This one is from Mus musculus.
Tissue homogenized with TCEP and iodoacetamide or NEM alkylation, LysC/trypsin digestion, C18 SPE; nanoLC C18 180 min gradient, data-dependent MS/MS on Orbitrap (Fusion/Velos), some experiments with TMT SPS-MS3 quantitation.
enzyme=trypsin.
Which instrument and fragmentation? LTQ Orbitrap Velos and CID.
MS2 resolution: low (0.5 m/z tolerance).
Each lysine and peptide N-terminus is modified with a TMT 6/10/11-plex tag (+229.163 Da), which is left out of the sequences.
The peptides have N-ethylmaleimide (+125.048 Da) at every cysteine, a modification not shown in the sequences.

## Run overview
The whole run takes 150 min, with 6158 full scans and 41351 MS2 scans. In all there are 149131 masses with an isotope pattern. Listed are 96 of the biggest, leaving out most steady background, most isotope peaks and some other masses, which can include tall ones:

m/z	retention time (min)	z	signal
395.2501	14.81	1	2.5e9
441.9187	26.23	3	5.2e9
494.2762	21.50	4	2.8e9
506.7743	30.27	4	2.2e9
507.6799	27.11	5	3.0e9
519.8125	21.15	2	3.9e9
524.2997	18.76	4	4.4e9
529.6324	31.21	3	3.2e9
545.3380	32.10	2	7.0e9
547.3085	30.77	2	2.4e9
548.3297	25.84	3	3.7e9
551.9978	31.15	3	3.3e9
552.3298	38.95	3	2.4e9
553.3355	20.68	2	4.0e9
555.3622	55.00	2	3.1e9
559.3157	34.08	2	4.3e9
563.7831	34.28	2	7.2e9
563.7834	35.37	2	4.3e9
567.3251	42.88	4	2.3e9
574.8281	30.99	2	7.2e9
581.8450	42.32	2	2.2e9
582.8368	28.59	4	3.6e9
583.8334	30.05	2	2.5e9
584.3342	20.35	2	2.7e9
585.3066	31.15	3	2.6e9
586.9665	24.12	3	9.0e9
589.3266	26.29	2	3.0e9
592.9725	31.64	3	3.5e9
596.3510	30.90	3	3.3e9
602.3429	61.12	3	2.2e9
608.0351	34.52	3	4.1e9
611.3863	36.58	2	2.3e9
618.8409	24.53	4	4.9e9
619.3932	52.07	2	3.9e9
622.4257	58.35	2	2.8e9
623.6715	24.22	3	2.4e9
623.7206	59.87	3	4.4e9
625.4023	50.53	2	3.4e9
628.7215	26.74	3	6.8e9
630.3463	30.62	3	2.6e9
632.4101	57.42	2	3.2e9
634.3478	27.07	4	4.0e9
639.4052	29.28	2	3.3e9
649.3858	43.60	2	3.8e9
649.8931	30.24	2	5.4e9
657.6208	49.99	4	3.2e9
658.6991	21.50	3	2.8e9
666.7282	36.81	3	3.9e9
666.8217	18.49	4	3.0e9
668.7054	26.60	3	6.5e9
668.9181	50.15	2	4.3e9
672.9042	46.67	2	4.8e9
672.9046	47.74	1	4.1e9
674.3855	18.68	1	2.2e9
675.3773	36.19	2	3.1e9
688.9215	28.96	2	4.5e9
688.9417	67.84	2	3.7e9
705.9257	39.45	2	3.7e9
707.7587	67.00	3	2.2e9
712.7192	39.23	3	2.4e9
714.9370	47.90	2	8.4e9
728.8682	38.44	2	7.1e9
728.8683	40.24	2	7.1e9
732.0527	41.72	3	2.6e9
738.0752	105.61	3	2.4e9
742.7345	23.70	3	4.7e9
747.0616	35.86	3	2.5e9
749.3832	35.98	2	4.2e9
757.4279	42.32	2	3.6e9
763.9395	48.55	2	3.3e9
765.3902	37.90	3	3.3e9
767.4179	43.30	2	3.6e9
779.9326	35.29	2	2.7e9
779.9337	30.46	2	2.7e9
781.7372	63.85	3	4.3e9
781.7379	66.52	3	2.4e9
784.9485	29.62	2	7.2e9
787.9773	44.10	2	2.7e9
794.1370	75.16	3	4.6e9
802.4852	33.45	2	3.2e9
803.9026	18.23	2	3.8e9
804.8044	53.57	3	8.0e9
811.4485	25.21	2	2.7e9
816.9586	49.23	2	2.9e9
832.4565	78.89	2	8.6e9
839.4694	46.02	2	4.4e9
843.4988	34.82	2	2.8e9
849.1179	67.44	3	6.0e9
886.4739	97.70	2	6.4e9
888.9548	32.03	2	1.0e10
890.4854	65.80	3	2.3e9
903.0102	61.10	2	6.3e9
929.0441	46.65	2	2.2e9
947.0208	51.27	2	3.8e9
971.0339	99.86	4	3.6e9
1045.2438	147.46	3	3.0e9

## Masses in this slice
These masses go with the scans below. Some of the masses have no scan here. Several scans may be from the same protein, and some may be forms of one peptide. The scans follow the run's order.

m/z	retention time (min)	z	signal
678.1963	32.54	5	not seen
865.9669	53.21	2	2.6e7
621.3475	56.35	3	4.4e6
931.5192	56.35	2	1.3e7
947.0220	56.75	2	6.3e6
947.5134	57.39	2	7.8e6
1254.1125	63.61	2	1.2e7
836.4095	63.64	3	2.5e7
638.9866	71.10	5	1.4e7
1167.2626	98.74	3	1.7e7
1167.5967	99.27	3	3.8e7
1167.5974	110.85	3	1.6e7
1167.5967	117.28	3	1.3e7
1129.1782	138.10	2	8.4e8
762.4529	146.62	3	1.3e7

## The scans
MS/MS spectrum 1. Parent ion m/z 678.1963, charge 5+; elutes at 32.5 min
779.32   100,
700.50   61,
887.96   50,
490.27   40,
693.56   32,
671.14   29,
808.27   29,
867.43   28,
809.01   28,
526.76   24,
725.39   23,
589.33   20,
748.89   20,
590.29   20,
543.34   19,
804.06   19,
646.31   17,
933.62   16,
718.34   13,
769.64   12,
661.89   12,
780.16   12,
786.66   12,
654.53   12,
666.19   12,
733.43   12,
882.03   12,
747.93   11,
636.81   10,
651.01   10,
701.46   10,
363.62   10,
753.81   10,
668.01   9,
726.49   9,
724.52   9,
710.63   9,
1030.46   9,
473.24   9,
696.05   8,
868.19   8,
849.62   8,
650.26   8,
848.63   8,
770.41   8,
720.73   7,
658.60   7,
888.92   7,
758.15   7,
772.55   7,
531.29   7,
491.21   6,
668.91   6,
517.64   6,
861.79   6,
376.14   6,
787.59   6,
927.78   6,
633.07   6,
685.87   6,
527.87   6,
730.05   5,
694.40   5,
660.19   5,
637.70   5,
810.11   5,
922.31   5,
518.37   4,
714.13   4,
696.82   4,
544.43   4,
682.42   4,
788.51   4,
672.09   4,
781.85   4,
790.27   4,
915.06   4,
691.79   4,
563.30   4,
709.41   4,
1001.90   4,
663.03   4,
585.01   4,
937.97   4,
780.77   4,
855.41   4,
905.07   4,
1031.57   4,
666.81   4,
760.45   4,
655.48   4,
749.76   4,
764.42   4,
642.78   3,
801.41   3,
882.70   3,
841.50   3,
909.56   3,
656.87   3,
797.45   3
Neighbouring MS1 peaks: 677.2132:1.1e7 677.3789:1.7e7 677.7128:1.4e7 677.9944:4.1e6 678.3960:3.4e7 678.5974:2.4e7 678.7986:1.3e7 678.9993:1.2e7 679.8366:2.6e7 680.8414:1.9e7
Putative peptide: AIEMLGGELGSKKPVHPNDHVNK
Match probability: 99%
Annotated peaks: 779.32 (b16(3+)); 700.50 (b14(3+)); 887.96 (b19(3+)); 490.27 (y2); 693.56 (y10(2+)); 526.76 (y7(2+)); 589.33 (y3); 748.89 (y14(3+)); 543.34 (b3); 786.66 (y15(3+)); 1030.46 (b8); 473.24 (y2-NH3); 491.21 (y2+i); 376.14 (y1); 544.43 (b3+i); 1031.57 (b8+i); 841.50 (y5)

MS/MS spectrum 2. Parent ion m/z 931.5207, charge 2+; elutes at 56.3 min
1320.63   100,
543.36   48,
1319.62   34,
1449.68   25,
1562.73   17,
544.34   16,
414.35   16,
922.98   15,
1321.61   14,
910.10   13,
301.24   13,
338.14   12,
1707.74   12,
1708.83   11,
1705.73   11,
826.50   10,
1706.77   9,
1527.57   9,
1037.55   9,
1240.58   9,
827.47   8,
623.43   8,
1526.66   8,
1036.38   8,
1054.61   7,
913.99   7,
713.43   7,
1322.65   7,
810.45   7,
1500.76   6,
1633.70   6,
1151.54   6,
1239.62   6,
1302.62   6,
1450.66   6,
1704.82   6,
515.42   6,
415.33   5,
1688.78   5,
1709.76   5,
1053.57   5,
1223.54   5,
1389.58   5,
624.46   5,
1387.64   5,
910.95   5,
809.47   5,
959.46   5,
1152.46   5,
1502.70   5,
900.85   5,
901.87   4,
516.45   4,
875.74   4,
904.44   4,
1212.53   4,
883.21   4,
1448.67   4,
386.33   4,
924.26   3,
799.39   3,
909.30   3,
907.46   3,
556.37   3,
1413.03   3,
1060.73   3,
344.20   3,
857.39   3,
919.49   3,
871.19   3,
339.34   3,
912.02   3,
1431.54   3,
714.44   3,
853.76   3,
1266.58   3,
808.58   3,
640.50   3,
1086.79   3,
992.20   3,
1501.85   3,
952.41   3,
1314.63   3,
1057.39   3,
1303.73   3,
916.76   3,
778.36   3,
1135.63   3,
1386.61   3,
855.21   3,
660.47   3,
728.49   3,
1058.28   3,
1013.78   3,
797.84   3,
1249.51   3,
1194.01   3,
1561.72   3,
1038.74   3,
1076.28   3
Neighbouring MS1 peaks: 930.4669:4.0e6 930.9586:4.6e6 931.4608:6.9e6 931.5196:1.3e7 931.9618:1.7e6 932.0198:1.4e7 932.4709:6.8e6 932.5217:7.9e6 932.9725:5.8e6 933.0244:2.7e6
Putative peptide: ALEPSVVQGEFITSR
Match probability: 99%
Annotated peaks: 543.36 (b3); 1319.62 (y12); 544.34 (b3+i); 414.35 (b2); 301.24 (b1); 826.50 (b6); 623.43 (y5); 1239.62 (b10); 515.42 (a3); 415.33 (b2+i); 1053.57 (b8); 809.47 (y7); 1448.67 (y13); 386.33 (a2); 919.49 (y8-H2O); 808.58 (b6-H2O); 640.50 (b4); 1135.63 (y10)

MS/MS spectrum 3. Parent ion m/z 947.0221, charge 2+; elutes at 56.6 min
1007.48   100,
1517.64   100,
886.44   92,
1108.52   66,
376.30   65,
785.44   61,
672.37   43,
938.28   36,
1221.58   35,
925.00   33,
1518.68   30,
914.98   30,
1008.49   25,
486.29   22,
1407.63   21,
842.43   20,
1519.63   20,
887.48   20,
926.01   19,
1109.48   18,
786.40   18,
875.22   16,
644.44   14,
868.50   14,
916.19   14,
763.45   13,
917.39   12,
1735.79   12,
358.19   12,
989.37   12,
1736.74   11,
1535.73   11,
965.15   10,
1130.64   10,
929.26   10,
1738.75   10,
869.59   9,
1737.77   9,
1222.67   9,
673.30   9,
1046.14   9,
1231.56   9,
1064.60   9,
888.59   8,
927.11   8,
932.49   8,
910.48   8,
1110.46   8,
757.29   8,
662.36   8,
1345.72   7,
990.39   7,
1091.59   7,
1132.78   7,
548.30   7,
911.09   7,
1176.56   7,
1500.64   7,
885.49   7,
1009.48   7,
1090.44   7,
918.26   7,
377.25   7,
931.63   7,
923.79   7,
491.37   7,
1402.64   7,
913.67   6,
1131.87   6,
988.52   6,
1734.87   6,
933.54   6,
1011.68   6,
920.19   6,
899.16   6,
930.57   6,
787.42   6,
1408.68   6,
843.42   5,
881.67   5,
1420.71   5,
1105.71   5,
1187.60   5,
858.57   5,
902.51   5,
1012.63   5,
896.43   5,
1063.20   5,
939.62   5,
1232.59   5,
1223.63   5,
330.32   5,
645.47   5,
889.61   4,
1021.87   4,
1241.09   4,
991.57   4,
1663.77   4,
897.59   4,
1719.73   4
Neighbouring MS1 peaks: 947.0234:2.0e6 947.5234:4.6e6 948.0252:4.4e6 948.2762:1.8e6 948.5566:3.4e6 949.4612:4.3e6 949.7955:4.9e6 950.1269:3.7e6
Putative peptide: QQWITPFTNGDK
Match probability: 99%
Annotated peaks: 1007.48 (y7); 1517.64 (b11); 886.44 (b5); 1108.52 (y8); 376.30 (y1); 785.44 (b4); 672.37 (b3); 938.28 (prec-H2O(2+)); 1221.58 (y9); 1518.68 (b11+i); 1008.49 (y7+i); 486.29 (b2); 1407.63 (y10); 887.48 (b5+i); 1109.48 (y8+i); 786.40 (b4+i); 644.44 (a3 or y4-H2O); 868.50 (b5-H2O); 763.45 (y5); 358.19 (b1); 1535.73 (y11); 1130.64 (b7); 869.59 (b5-H2O+i); 1222.67 (y9+i); 673.30 (b3+i); 1231.56 (b8); 910.48 (y6); 662.36 (y4); 1345.72 (b9); 1091.59 (y8-NH3); 548.30 (y3); 1500.64 (b11-NH3); 1090.44 (y8-H2O); 377.25 (y1+i); 491.37 (y2); 1402.64 (b10); 1408.68 (y10+i); 858.57 (a5); 1232.59 (b8+i); 330.32 (a1)

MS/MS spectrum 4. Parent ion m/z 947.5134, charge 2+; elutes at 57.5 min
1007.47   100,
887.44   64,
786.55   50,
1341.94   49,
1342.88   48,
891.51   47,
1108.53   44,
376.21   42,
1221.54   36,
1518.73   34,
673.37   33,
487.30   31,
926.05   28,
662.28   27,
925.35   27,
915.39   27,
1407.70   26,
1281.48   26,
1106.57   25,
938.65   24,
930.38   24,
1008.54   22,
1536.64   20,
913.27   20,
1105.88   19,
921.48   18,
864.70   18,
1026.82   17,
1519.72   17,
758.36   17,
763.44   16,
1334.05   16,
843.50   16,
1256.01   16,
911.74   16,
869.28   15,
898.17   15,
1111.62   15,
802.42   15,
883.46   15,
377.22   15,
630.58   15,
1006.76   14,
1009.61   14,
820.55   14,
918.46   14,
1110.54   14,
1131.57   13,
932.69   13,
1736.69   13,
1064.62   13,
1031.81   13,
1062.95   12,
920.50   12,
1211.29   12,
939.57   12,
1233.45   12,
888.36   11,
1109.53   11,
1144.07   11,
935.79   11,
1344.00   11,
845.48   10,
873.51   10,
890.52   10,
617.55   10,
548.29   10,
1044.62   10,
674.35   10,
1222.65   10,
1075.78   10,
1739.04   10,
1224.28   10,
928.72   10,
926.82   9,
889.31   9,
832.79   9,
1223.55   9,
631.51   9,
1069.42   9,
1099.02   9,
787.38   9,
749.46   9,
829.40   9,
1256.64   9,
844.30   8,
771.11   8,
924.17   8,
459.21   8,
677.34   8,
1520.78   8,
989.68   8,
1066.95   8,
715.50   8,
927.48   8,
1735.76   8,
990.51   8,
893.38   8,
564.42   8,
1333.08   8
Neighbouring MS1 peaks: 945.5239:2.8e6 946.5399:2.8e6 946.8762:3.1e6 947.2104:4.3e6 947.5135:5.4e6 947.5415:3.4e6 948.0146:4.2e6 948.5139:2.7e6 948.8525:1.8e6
Relative to scan 3, this peptide measures about 0.98 Da heavier. The peaks in common include scan 3's y1, y3, y4, y5, y7, y8, y9 and y10.
Putative peptide: Q(deam)QWITPFTNGDK
Match probability: 65%
Alternative assignments: QQ(deam)WITPFTNGDK (35%)
Annotated peaks under the best match: 1007.47 (y7); 887.44 (b5); 786.55 (b4); 1108.53 (y8); 376.21 (y1); 1221.54 (y9); 1518.73 (b11); 673.37 (b3); 487.30 (b2); 662.28 (y4); 1407.70 (y10); 938.65 (prec-H2O(2+)); 1008.54 (y7+i); 1519.72 (b11+i); 758.36 (a4); 763.44 (y5); 377.22 (y1+i); 1131.57 (b7); 888.36 (b5+i); 1109.53 (y8+i); 548.29 (y3); 674.35 (b3+i); 1222.65 (y9+i); 787.38 (b4+i); 459.21 (a2); 893.38 (y6-NH3)

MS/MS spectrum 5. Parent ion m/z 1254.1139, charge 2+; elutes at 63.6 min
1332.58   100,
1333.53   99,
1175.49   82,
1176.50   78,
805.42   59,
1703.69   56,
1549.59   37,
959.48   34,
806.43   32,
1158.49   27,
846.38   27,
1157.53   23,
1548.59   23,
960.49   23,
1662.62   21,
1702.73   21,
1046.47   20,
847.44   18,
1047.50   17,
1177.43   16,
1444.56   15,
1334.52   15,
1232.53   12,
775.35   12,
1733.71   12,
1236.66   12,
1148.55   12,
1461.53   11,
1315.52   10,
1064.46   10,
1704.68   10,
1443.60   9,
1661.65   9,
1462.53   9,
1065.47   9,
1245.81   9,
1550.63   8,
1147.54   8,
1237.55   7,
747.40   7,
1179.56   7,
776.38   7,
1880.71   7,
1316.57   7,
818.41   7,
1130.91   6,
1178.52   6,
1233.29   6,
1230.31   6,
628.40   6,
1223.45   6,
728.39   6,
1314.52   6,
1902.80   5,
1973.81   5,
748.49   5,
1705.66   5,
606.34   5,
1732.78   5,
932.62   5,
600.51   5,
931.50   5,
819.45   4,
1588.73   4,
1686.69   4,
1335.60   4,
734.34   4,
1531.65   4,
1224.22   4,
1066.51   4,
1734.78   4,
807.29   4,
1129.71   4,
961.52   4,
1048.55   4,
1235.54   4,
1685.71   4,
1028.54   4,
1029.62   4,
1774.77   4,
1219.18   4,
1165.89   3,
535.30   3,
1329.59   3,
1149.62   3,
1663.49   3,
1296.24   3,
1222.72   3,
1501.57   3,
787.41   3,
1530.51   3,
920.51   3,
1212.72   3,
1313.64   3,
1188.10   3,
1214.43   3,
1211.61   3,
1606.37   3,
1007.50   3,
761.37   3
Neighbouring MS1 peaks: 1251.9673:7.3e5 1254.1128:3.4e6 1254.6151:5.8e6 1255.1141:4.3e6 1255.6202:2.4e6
Putative peptide: IGCFALSEPGNGSDAGAASTTAR
Match probability: 99%
Annotated peaks: 1332.58 (y15); 1333.53 (y15+i); 1175.49 (b8); 805.42 (y9); 959.48 (b6); 806.43 (y9+i); 1158.49 (b8-NH3); 846.38 (b5); 1157.53 (b8-H2O); 1548.59 (y17); 960.49 (b6+i); 1702.73 (b14); 1046.47 (b7); 847.44 (b5+i); 1047.50 (b7+i); 1444.56 (y16-NH3); 775.35 (b4); 1461.53 (y16); 1315.52 (y15-NH3); 1064.46 (y12); 1443.60 (b11 or y16-H2O); 1661.65 (y18); 1462.53 (y16+i); 1245.81 (prec-NH3(2+)); 1147.54 (a8); 747.40 (a4); 776.38 (b4+i); 1316.57 (y15-NH3+i); 818.41 (a5); 628.40 (b3); 1314.52 (y15-H2O); 606.34 (y6); 1732.78 (y19); 931.50 (a6); 1686.69 (b14-NH3+i); 734.34 (y8); 1531.65 (y17-NH3); 1235.54 (y14); 1685.71 (b14-NH3); 1028.54 (b7-H2O); 535.30 (y5); 1329.59 (b10); 787.41 (y9-H2O); 920.51 (y10); 1007.50 (y11)

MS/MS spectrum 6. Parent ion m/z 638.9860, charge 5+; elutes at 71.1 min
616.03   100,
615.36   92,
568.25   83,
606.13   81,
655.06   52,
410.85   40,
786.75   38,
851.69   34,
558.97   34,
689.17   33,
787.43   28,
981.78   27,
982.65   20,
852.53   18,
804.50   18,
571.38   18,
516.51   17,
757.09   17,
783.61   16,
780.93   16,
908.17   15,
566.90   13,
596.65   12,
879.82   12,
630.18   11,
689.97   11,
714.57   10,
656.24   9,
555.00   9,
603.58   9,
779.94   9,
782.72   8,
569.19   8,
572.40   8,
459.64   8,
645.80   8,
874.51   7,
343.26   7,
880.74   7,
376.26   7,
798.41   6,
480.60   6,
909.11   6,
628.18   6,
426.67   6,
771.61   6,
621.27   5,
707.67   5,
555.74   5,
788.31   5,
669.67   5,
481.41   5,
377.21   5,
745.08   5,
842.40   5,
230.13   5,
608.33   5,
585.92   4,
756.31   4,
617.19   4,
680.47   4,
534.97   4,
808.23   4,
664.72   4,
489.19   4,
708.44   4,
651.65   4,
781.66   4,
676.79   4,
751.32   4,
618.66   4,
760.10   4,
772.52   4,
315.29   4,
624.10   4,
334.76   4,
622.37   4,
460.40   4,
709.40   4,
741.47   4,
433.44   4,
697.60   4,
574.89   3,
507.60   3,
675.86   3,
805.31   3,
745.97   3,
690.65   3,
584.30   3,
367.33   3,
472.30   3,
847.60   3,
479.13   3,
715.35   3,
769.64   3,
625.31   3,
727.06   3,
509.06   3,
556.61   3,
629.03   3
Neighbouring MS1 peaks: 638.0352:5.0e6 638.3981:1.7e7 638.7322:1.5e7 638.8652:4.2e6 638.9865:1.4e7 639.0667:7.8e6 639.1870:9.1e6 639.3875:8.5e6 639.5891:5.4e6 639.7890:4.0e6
Putative peptide: ELVPIAAQLDREHLFPTAQVKK
Match probability: 99%
Annotated peaks: 615.36 (y7(2+)); 568.25 (b13(3+)); 606.13 (b14(3+)); 655.06 (b15(3+)); 851.69 (b13(2+)); 689.17 (y8(2+)); 787.43 (b19(3+)); 981.78 (b15(2+)); 804.50 (y17(3+)); 571.38 (b3); 516.51 (y5(2+)); 757.09 (y15(3+)); 908.17 (b14(2+)); 566.90 (y6(2+)); 572.40 (b3+i); 376.26 (y1); 472.30 (b2)

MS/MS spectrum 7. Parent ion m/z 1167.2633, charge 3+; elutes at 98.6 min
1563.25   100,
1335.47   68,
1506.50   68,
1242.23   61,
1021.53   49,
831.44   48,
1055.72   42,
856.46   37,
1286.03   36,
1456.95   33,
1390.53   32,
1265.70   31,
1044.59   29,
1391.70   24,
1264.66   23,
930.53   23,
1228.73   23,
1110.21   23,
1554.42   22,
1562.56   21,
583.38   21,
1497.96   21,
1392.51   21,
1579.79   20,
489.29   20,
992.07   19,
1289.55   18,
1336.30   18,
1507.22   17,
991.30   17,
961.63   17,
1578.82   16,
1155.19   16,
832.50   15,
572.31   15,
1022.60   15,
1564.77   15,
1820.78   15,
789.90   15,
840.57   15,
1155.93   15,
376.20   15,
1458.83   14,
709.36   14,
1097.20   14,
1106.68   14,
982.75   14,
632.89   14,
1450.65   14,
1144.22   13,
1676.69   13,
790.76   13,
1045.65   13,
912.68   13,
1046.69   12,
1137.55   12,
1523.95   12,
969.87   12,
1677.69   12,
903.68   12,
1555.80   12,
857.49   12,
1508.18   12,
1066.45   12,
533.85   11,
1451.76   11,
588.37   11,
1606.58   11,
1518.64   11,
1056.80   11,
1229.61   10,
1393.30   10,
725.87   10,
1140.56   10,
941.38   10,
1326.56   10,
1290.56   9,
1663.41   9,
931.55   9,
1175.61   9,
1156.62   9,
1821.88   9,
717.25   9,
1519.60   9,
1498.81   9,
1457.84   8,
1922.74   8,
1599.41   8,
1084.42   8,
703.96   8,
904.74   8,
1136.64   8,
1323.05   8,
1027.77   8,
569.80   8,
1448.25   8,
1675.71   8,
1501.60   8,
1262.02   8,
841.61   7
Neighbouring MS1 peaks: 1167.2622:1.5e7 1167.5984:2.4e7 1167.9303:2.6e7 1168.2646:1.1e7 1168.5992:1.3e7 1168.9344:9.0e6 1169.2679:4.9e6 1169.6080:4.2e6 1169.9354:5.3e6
Putative peptide: LNDHFPLVVWQTGSGTQTNMNVNEVISNR
Match probability: 99%
Annotated peaks: 1563.25 (b26(2+)); 1335.47 (b22(2+)); 1506.50 (b25(2+)); 831.44 (y7); 1055.72 (b17(2+)); 856.46 (b5); 1286.03 (b21(2+)); 1456.95 (b24(2+)); 1390.53 (y12); 1044.59 (y9); 1391.70 (y12+i); 1264.66 (b9); 930.53 (y8); 1228.73 (b20(2+)); 583.38 (b8(2+)); 489.29 (y4); 1289.55 (y11); 961.63 (y18(2+)); 1578.82 (b11); 832.50 (y7+i); 572.31 (b3); 1820.78 (y17); 789.90 (b11(2+)); 840.57 (b12(2+)); 376.20 (y3); 709.36 (b4); 1097.20 (b18-H2O(2+)); 982.75 (b16-H2O(2+)); 632.89 (b9(2+)); 1676.69 (y15); 1045.65 (y9+i); 912.68 (b14(2+)); 1677.69 (y15+i); 903.68 (b14-H2O(2+)); 857.49 (b5+i); 533.85 (b7(2+)); 588.37 (y5); 1606.58 (b27(2+)); 1518.64 (y13); 725.87 (b10(2+)); 1290.56 (y11+i); 1663.41 (b28(2+)); 931.55 (y8+i); 1175.61 (y10); 1821.88 (y17+i); 1519.60 (y13+i); 1323.05 (y24(2+)); 1501.60 (y13-NH3)

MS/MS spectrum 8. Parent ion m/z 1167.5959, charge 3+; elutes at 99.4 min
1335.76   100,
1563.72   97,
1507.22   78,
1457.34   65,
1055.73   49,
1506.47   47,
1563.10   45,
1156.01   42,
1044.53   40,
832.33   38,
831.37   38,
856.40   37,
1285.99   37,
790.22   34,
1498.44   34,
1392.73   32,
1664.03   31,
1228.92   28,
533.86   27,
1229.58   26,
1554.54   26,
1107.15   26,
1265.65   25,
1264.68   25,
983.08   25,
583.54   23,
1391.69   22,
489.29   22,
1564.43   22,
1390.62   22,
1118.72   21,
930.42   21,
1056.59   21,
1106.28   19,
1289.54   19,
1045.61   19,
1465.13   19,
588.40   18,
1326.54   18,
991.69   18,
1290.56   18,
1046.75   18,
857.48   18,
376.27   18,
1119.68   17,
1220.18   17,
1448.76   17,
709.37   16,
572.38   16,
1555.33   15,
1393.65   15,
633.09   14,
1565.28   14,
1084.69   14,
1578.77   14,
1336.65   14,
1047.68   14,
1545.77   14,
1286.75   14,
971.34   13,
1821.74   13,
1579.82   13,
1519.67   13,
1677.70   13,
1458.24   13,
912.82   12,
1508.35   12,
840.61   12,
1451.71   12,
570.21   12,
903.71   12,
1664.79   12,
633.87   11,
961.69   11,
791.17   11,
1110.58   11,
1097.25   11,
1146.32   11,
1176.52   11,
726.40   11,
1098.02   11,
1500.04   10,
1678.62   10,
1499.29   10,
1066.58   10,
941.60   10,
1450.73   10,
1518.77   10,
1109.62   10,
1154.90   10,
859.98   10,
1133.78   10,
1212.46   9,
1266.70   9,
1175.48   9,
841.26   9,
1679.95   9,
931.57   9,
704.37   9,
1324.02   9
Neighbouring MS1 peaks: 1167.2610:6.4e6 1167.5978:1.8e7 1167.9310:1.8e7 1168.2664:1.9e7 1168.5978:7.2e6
Putative peptide: LNDHFPLVVWQTGSGTQTNMN(deam)VNEVISNR
Match probability: 40%
Alternative assignments: LNDHFPLVVWQTGSGTQTN(deam)MNVNEVISNR (25%); LNDHFPLVVWQTGSGTQ(deam)TNMNVNEVISNR (20%)
Annotated peaks under the best match: 1335.76 (b22(2+)); 1563.72 (b26(2+)); 1507.22 (b25(2+)); 1457.34 (b24(2+)); 1055.73 (b17(2+)); 831.37 (y7); 856.40 (b5); 1285.99 (b21(2+)); 790.22 (b11(2+)); 1392.73 (b23(2+)); 1664.03 (b28(2+)); 1228.92 (b20(2+)); 533.86 (b7(2+)); 1264.68 (b9); 583.54 (b8(2+)); 1391.69 (y12); 489.29 (y4); 930.42 (y8); 1106.28 (b18(2+)); 1465.13 (y26(2+)); 588.40 (y5); 991.69 (b16(2+)); 857.48 (b5+i); 376.27 (y3); 709.37 (b4); 572.38 (b3); 633.09 (b9(2+)); 1578.77 (b11); 1821.74 (y17); 1519.67 (y13); 1677.70 (y15); 912.82 (b14(2+)); 840.61 (b12(2+)); 570.21 (y5-H2O); 1097.25 (b18-H2O(2+)); 1176.52 (y10); 1678.62 (y15+i); 1066.58 (b7); 1450.73 (b10); 1679.95 (b12); 931.57 (y8+i)

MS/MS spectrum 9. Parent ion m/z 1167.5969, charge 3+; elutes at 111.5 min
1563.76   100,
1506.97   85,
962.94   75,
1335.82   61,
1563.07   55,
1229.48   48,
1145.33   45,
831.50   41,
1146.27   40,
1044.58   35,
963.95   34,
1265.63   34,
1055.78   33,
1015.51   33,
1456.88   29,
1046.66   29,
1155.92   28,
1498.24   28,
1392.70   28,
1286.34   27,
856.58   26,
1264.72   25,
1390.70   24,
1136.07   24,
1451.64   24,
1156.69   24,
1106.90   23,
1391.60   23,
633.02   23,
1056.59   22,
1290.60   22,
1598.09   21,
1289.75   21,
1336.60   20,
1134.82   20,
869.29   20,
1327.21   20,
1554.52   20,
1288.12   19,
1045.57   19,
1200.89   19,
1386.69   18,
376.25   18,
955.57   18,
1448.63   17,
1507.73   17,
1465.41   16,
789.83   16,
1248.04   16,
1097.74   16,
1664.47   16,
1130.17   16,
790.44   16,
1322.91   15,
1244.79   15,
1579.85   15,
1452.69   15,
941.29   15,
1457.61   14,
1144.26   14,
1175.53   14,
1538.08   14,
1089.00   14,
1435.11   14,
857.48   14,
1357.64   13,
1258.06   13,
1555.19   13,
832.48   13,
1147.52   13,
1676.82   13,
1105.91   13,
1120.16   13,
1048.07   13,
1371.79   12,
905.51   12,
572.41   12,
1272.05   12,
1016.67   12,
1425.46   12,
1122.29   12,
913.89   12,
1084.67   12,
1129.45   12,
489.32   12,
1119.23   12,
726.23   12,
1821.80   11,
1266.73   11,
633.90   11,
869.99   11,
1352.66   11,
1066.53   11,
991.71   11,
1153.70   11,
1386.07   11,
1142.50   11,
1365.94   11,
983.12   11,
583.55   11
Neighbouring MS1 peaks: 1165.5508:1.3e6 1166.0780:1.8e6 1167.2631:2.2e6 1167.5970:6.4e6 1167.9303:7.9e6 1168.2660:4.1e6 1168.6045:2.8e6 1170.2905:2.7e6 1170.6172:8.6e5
Putative peptide: LNDHFPLVVWQTGSGTQTN(deam)MNVNEVISNR
Match probability: 30%
Alternative assignments: LNDHFPLVVWQ(deam)TGSGTQTNMNVNEVISNR (25%); LNDHFPLVVWQTGSGTQ(deam)TNMNVNEVISNR (20%); LNDHFPLVVWQTGSGTQTNMNVNEVISNR selected as M+1 (5%)
Annotated peaks under the best match: 1563.76 (b26(2+)); 1506.97 (b25(2+)); 1335.82 (b22(2+)); 1229.48 (b20(2+)); 831.50 (y7); 1044.58 (y9); 1265.63 (y23-H2O(2+)); 1055.78 (b17(2+)); 1015.51 (y27(3+)); 1392.70 (b23(2+)); 1286.34 (b21(2+)); 856.58 (b5); 1264.72 (b9); 633.02 (b9(2+)); 1290.60 (y11); 869.29 (b13(2+)); 1045.57 (y9+i); 376.25 (y3); 1465.41 (y26(2+)); 1579.85 (y28(2+)); 941.29 (b15(2+)); 1457.61 (b24(2+)); 1175.53 (y10); 857.48 (b5+i); 832.48 (y7+i); 572.41 (b3); 489.32 (y4); 1119.23 (y20(2+)); 726.23 (b10(2+)); 1821.80 (y17); 1066.53 (b7); 991.71 (b16(2+)); 583.55 (b8(2+))

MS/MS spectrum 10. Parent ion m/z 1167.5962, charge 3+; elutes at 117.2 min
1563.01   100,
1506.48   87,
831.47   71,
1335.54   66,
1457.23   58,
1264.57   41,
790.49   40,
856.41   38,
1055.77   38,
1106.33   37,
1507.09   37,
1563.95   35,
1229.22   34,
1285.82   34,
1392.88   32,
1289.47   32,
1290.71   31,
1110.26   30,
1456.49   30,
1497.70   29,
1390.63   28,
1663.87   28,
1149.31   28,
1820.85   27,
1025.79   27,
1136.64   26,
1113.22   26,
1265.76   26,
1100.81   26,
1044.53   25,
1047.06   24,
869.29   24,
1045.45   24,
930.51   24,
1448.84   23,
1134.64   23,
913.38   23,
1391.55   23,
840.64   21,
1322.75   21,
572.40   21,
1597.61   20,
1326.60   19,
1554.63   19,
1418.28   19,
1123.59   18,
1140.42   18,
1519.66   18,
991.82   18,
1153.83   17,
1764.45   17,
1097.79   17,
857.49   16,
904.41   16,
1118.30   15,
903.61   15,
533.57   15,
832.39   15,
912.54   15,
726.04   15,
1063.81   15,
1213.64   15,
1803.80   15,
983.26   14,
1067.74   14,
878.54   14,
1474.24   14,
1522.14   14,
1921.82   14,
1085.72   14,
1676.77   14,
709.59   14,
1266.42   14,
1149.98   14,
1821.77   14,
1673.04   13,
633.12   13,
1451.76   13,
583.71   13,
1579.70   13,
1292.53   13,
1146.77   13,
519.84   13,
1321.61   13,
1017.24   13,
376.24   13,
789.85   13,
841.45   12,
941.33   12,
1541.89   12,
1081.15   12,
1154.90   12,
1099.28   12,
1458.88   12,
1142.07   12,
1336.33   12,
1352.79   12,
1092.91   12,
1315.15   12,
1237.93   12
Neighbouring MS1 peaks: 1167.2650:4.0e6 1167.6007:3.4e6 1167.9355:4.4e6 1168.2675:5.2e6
Putative peptide: LNDHFPLVVWQTGSGTQTNMNVNEVISNR selected as M+1
Match probability: 45%
Alternative assignments: LNDHFPLVVWQ(deam)TGSGTQTNMNVNEVISNR (15%); LNDHFPLVVWQTGSGTQ(deam)TNMNVNEVISNR (10%); LN(deam)DHFPLVVWQTGSGTQTNMNVNEVISNR (10%)
Annotated peaks under the best match: 1563.01 (b26(2+)); 1506.48 (b25(2+)); 831.47 (y7); 1335.54 (b22(2+)); 1264.57 (b9); 856.41 (b5); 1055.77 (b17(2+)); 1106.33 (b18(2+)); 1285.82 (b21(2+)); 1289.47 (y11); 1390.63 (y12); 1820.85 (y17); 1025.79 (y19(2+)); 1265.76 (b9+i); 1044.53 (y9); 930.51 (y8); 913.38 (y8-NH3); 1391.55 (y12+i); 840.64 (b12(2+)); 1322.75 (y24(2+)); 572.40 (b3); 991.82 (b16(2+)); 857.49 (b5+i); 903.61 (b14-H2O(2+)); 832.39 (y7+i); 912.54 (b14(2+) or y8-H2O); 726.04 (b10(2+)); 1522.14 (y27(2+)); 1921.82 (y18); 1676.77 (y15); 1821.77 (y17+i); 633.12 (b9(2+)); 1579.70 (y28(2+)); 376.24 (y3); 789.85 (b11(2+)); 941.33 (b15(2+))

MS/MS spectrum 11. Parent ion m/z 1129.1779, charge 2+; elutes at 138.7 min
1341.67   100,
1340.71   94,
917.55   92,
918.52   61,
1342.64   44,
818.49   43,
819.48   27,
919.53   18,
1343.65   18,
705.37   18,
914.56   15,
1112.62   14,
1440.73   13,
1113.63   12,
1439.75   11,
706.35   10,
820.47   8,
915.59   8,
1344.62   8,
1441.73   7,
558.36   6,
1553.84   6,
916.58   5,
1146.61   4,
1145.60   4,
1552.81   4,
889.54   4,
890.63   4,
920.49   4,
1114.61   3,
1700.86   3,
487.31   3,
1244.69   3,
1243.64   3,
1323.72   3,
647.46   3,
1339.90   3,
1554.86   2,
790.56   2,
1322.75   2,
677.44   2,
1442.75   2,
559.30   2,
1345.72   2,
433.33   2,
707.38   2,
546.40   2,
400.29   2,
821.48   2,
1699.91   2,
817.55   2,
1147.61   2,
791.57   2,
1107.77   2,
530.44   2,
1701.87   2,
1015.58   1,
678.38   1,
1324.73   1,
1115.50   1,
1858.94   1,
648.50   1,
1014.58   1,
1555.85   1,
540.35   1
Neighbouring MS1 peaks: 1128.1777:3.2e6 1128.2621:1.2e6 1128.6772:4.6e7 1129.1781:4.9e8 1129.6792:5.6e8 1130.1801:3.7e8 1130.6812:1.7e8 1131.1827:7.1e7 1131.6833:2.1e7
Putative peptide: GISAFLVPMPTPGLTLGK
Match probability: 99%
Annotated peaks: 1340.71 (y11); 917.55 (b7); 918.52 (b7+i); 818.49 (b6); 819.48 (b6+i); 705.37 (b5); 914.56 (y7); 1112.62 (y9); 1440.73 (b12); 1113.63 (y9+i); 1439.75 (y12); 706.35 (b5+i); 915.59 (y7+i); 1441.73 (b12+i); 558.36 (b4); 1145.60 (b9); 1552.81 (y13); 889.54 (a7); 487.31 (b3); 1243.64 (y10); 1323.72 (y11-NH3); 647.46 (y4); 790.56 (a6); 1322.75 (y11-H2O); 677.44 (a5); 559.30 (b4+i); 433.33 (y2); 546.40 (y3); 817.55 (y6); 1015.58 (y8); 1324.73 (y11-NH3+i); 648.50 (y4+i); 1014.58 (b8)

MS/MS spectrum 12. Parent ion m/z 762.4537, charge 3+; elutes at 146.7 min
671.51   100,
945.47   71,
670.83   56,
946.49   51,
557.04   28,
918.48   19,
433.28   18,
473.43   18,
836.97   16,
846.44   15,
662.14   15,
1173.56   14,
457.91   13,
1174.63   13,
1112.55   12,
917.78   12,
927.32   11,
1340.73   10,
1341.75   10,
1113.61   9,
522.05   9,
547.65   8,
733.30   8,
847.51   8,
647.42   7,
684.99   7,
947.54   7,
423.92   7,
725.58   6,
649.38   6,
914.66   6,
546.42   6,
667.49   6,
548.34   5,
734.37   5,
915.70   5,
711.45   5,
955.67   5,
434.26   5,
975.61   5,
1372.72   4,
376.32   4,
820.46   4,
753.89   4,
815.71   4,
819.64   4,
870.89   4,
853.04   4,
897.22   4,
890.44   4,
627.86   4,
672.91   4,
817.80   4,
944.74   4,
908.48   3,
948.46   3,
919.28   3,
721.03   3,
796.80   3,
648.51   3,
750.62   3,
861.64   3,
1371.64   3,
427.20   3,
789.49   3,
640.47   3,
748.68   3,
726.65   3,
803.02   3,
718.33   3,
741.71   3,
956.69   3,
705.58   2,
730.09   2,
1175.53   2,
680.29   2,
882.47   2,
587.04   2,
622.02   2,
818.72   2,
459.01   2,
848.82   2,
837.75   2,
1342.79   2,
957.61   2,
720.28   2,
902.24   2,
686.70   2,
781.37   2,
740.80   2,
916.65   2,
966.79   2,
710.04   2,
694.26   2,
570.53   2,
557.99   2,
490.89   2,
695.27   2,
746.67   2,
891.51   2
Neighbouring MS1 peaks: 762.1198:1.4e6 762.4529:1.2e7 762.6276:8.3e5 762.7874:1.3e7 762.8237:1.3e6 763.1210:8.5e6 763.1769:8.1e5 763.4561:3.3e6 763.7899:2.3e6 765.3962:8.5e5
Relative to scan 11, the neutral mass is about 28.00 Da heavier. Shared peaks include that scan's y2, y3, y4, y9 and y11. Moved by the same mass: scan 11's b5 to 733.30, b6 to 846.44, b7 to 945.47, b9 to 1173.56.
Putative peptide: GIS(fo)AFLVPMPTPGLTLGK
Match probability: 80%
Annotated peaks: 945.47 (b7); 670.83 (y11(2+)); 946.49 (b7+i); 557.04 (y9(2+)); 918.48 (b16-H2O(2+) or b16-NH3(2+)); 433.28 (y2); 473.43 (b7(2+)); 846.44 (b6); 1173.56 (b9); 457.91 (y7(2+)); 1174.63 (b9+i); 1112.55 (y9); 927.32 (b16(2+)); 1340.73 (y11); 1341.75 (y11+i); 1113.61 (y9+i); 522.05 (b8(2+)); 733.30 (b5); 847.51 (b6+i); 647.42 (y4); 546.42 (y3); 434.26 (y2+i); 648.51 (y4+i); 1371.64 (b11)

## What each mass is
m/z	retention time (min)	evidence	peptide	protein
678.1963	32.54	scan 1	AIEMLGGELGSKKPVHPNDHVNK	Fh
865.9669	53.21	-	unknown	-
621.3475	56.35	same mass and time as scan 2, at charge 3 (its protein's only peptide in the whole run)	ALEPSVVQGEFITSR	Polg (rests on one peptide)
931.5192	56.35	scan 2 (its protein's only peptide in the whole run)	ALEPSVVQGEFITSR	Polg (rests on one peptide)
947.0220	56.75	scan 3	QQWITPFTNGDK	Acads
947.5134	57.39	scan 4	Q(deam)QWITPFTNGDK (site uncertain)	Acads
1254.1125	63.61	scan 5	IGCFALSEPGNGSDAGAASTTAR	Acads
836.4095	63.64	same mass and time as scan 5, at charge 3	IGCFALSEPGNGSDAGAASTTAR	Acads
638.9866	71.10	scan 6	ELVPIAAQLDREHLFPTAQVKK	Acads
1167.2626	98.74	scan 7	LNDHFPLVVWQTGSGTQTNMNVNEVISNR	Fh
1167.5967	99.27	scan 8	LNDHFPLVVWQTGSGTQTNMN(deam)VNEVISNR (site uncertain)	Fh
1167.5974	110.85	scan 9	LNDHFPLVVWQTGSGTQTN(deam)MNVNEVISNR (only a guess)	Fh, if the peptide is right
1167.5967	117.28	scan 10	LNDHFPLVVWQTGSGTQTNMNVNEVISNR selected as M+1 (only a guess)	Fh, if the peptide is right
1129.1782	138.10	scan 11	GISAFLVPMPTPGLTLGK	Acads
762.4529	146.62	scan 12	GIS(fo)AFLVPMPTPGLTLGK (uncertain)	Acads, if the peptide is right

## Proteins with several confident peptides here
- Scans 1, 7 and 8: 2 peptides of Fumarate hydratase, mitochondrial (Fh, P97807). These scans cover residues 129-180 of its 507 residues. Scans 9 and 10 may belong here too.
- Scans 3, 4, 5, 6 and 11: 4 peptides of Short-chain specific acyl-CoA dehydrogenase, mitochondrial (Acads, Q07417). These scans cover residues 52-73, 137-171 and 209-226 of its 412 residues. Scan 12 may belong here too.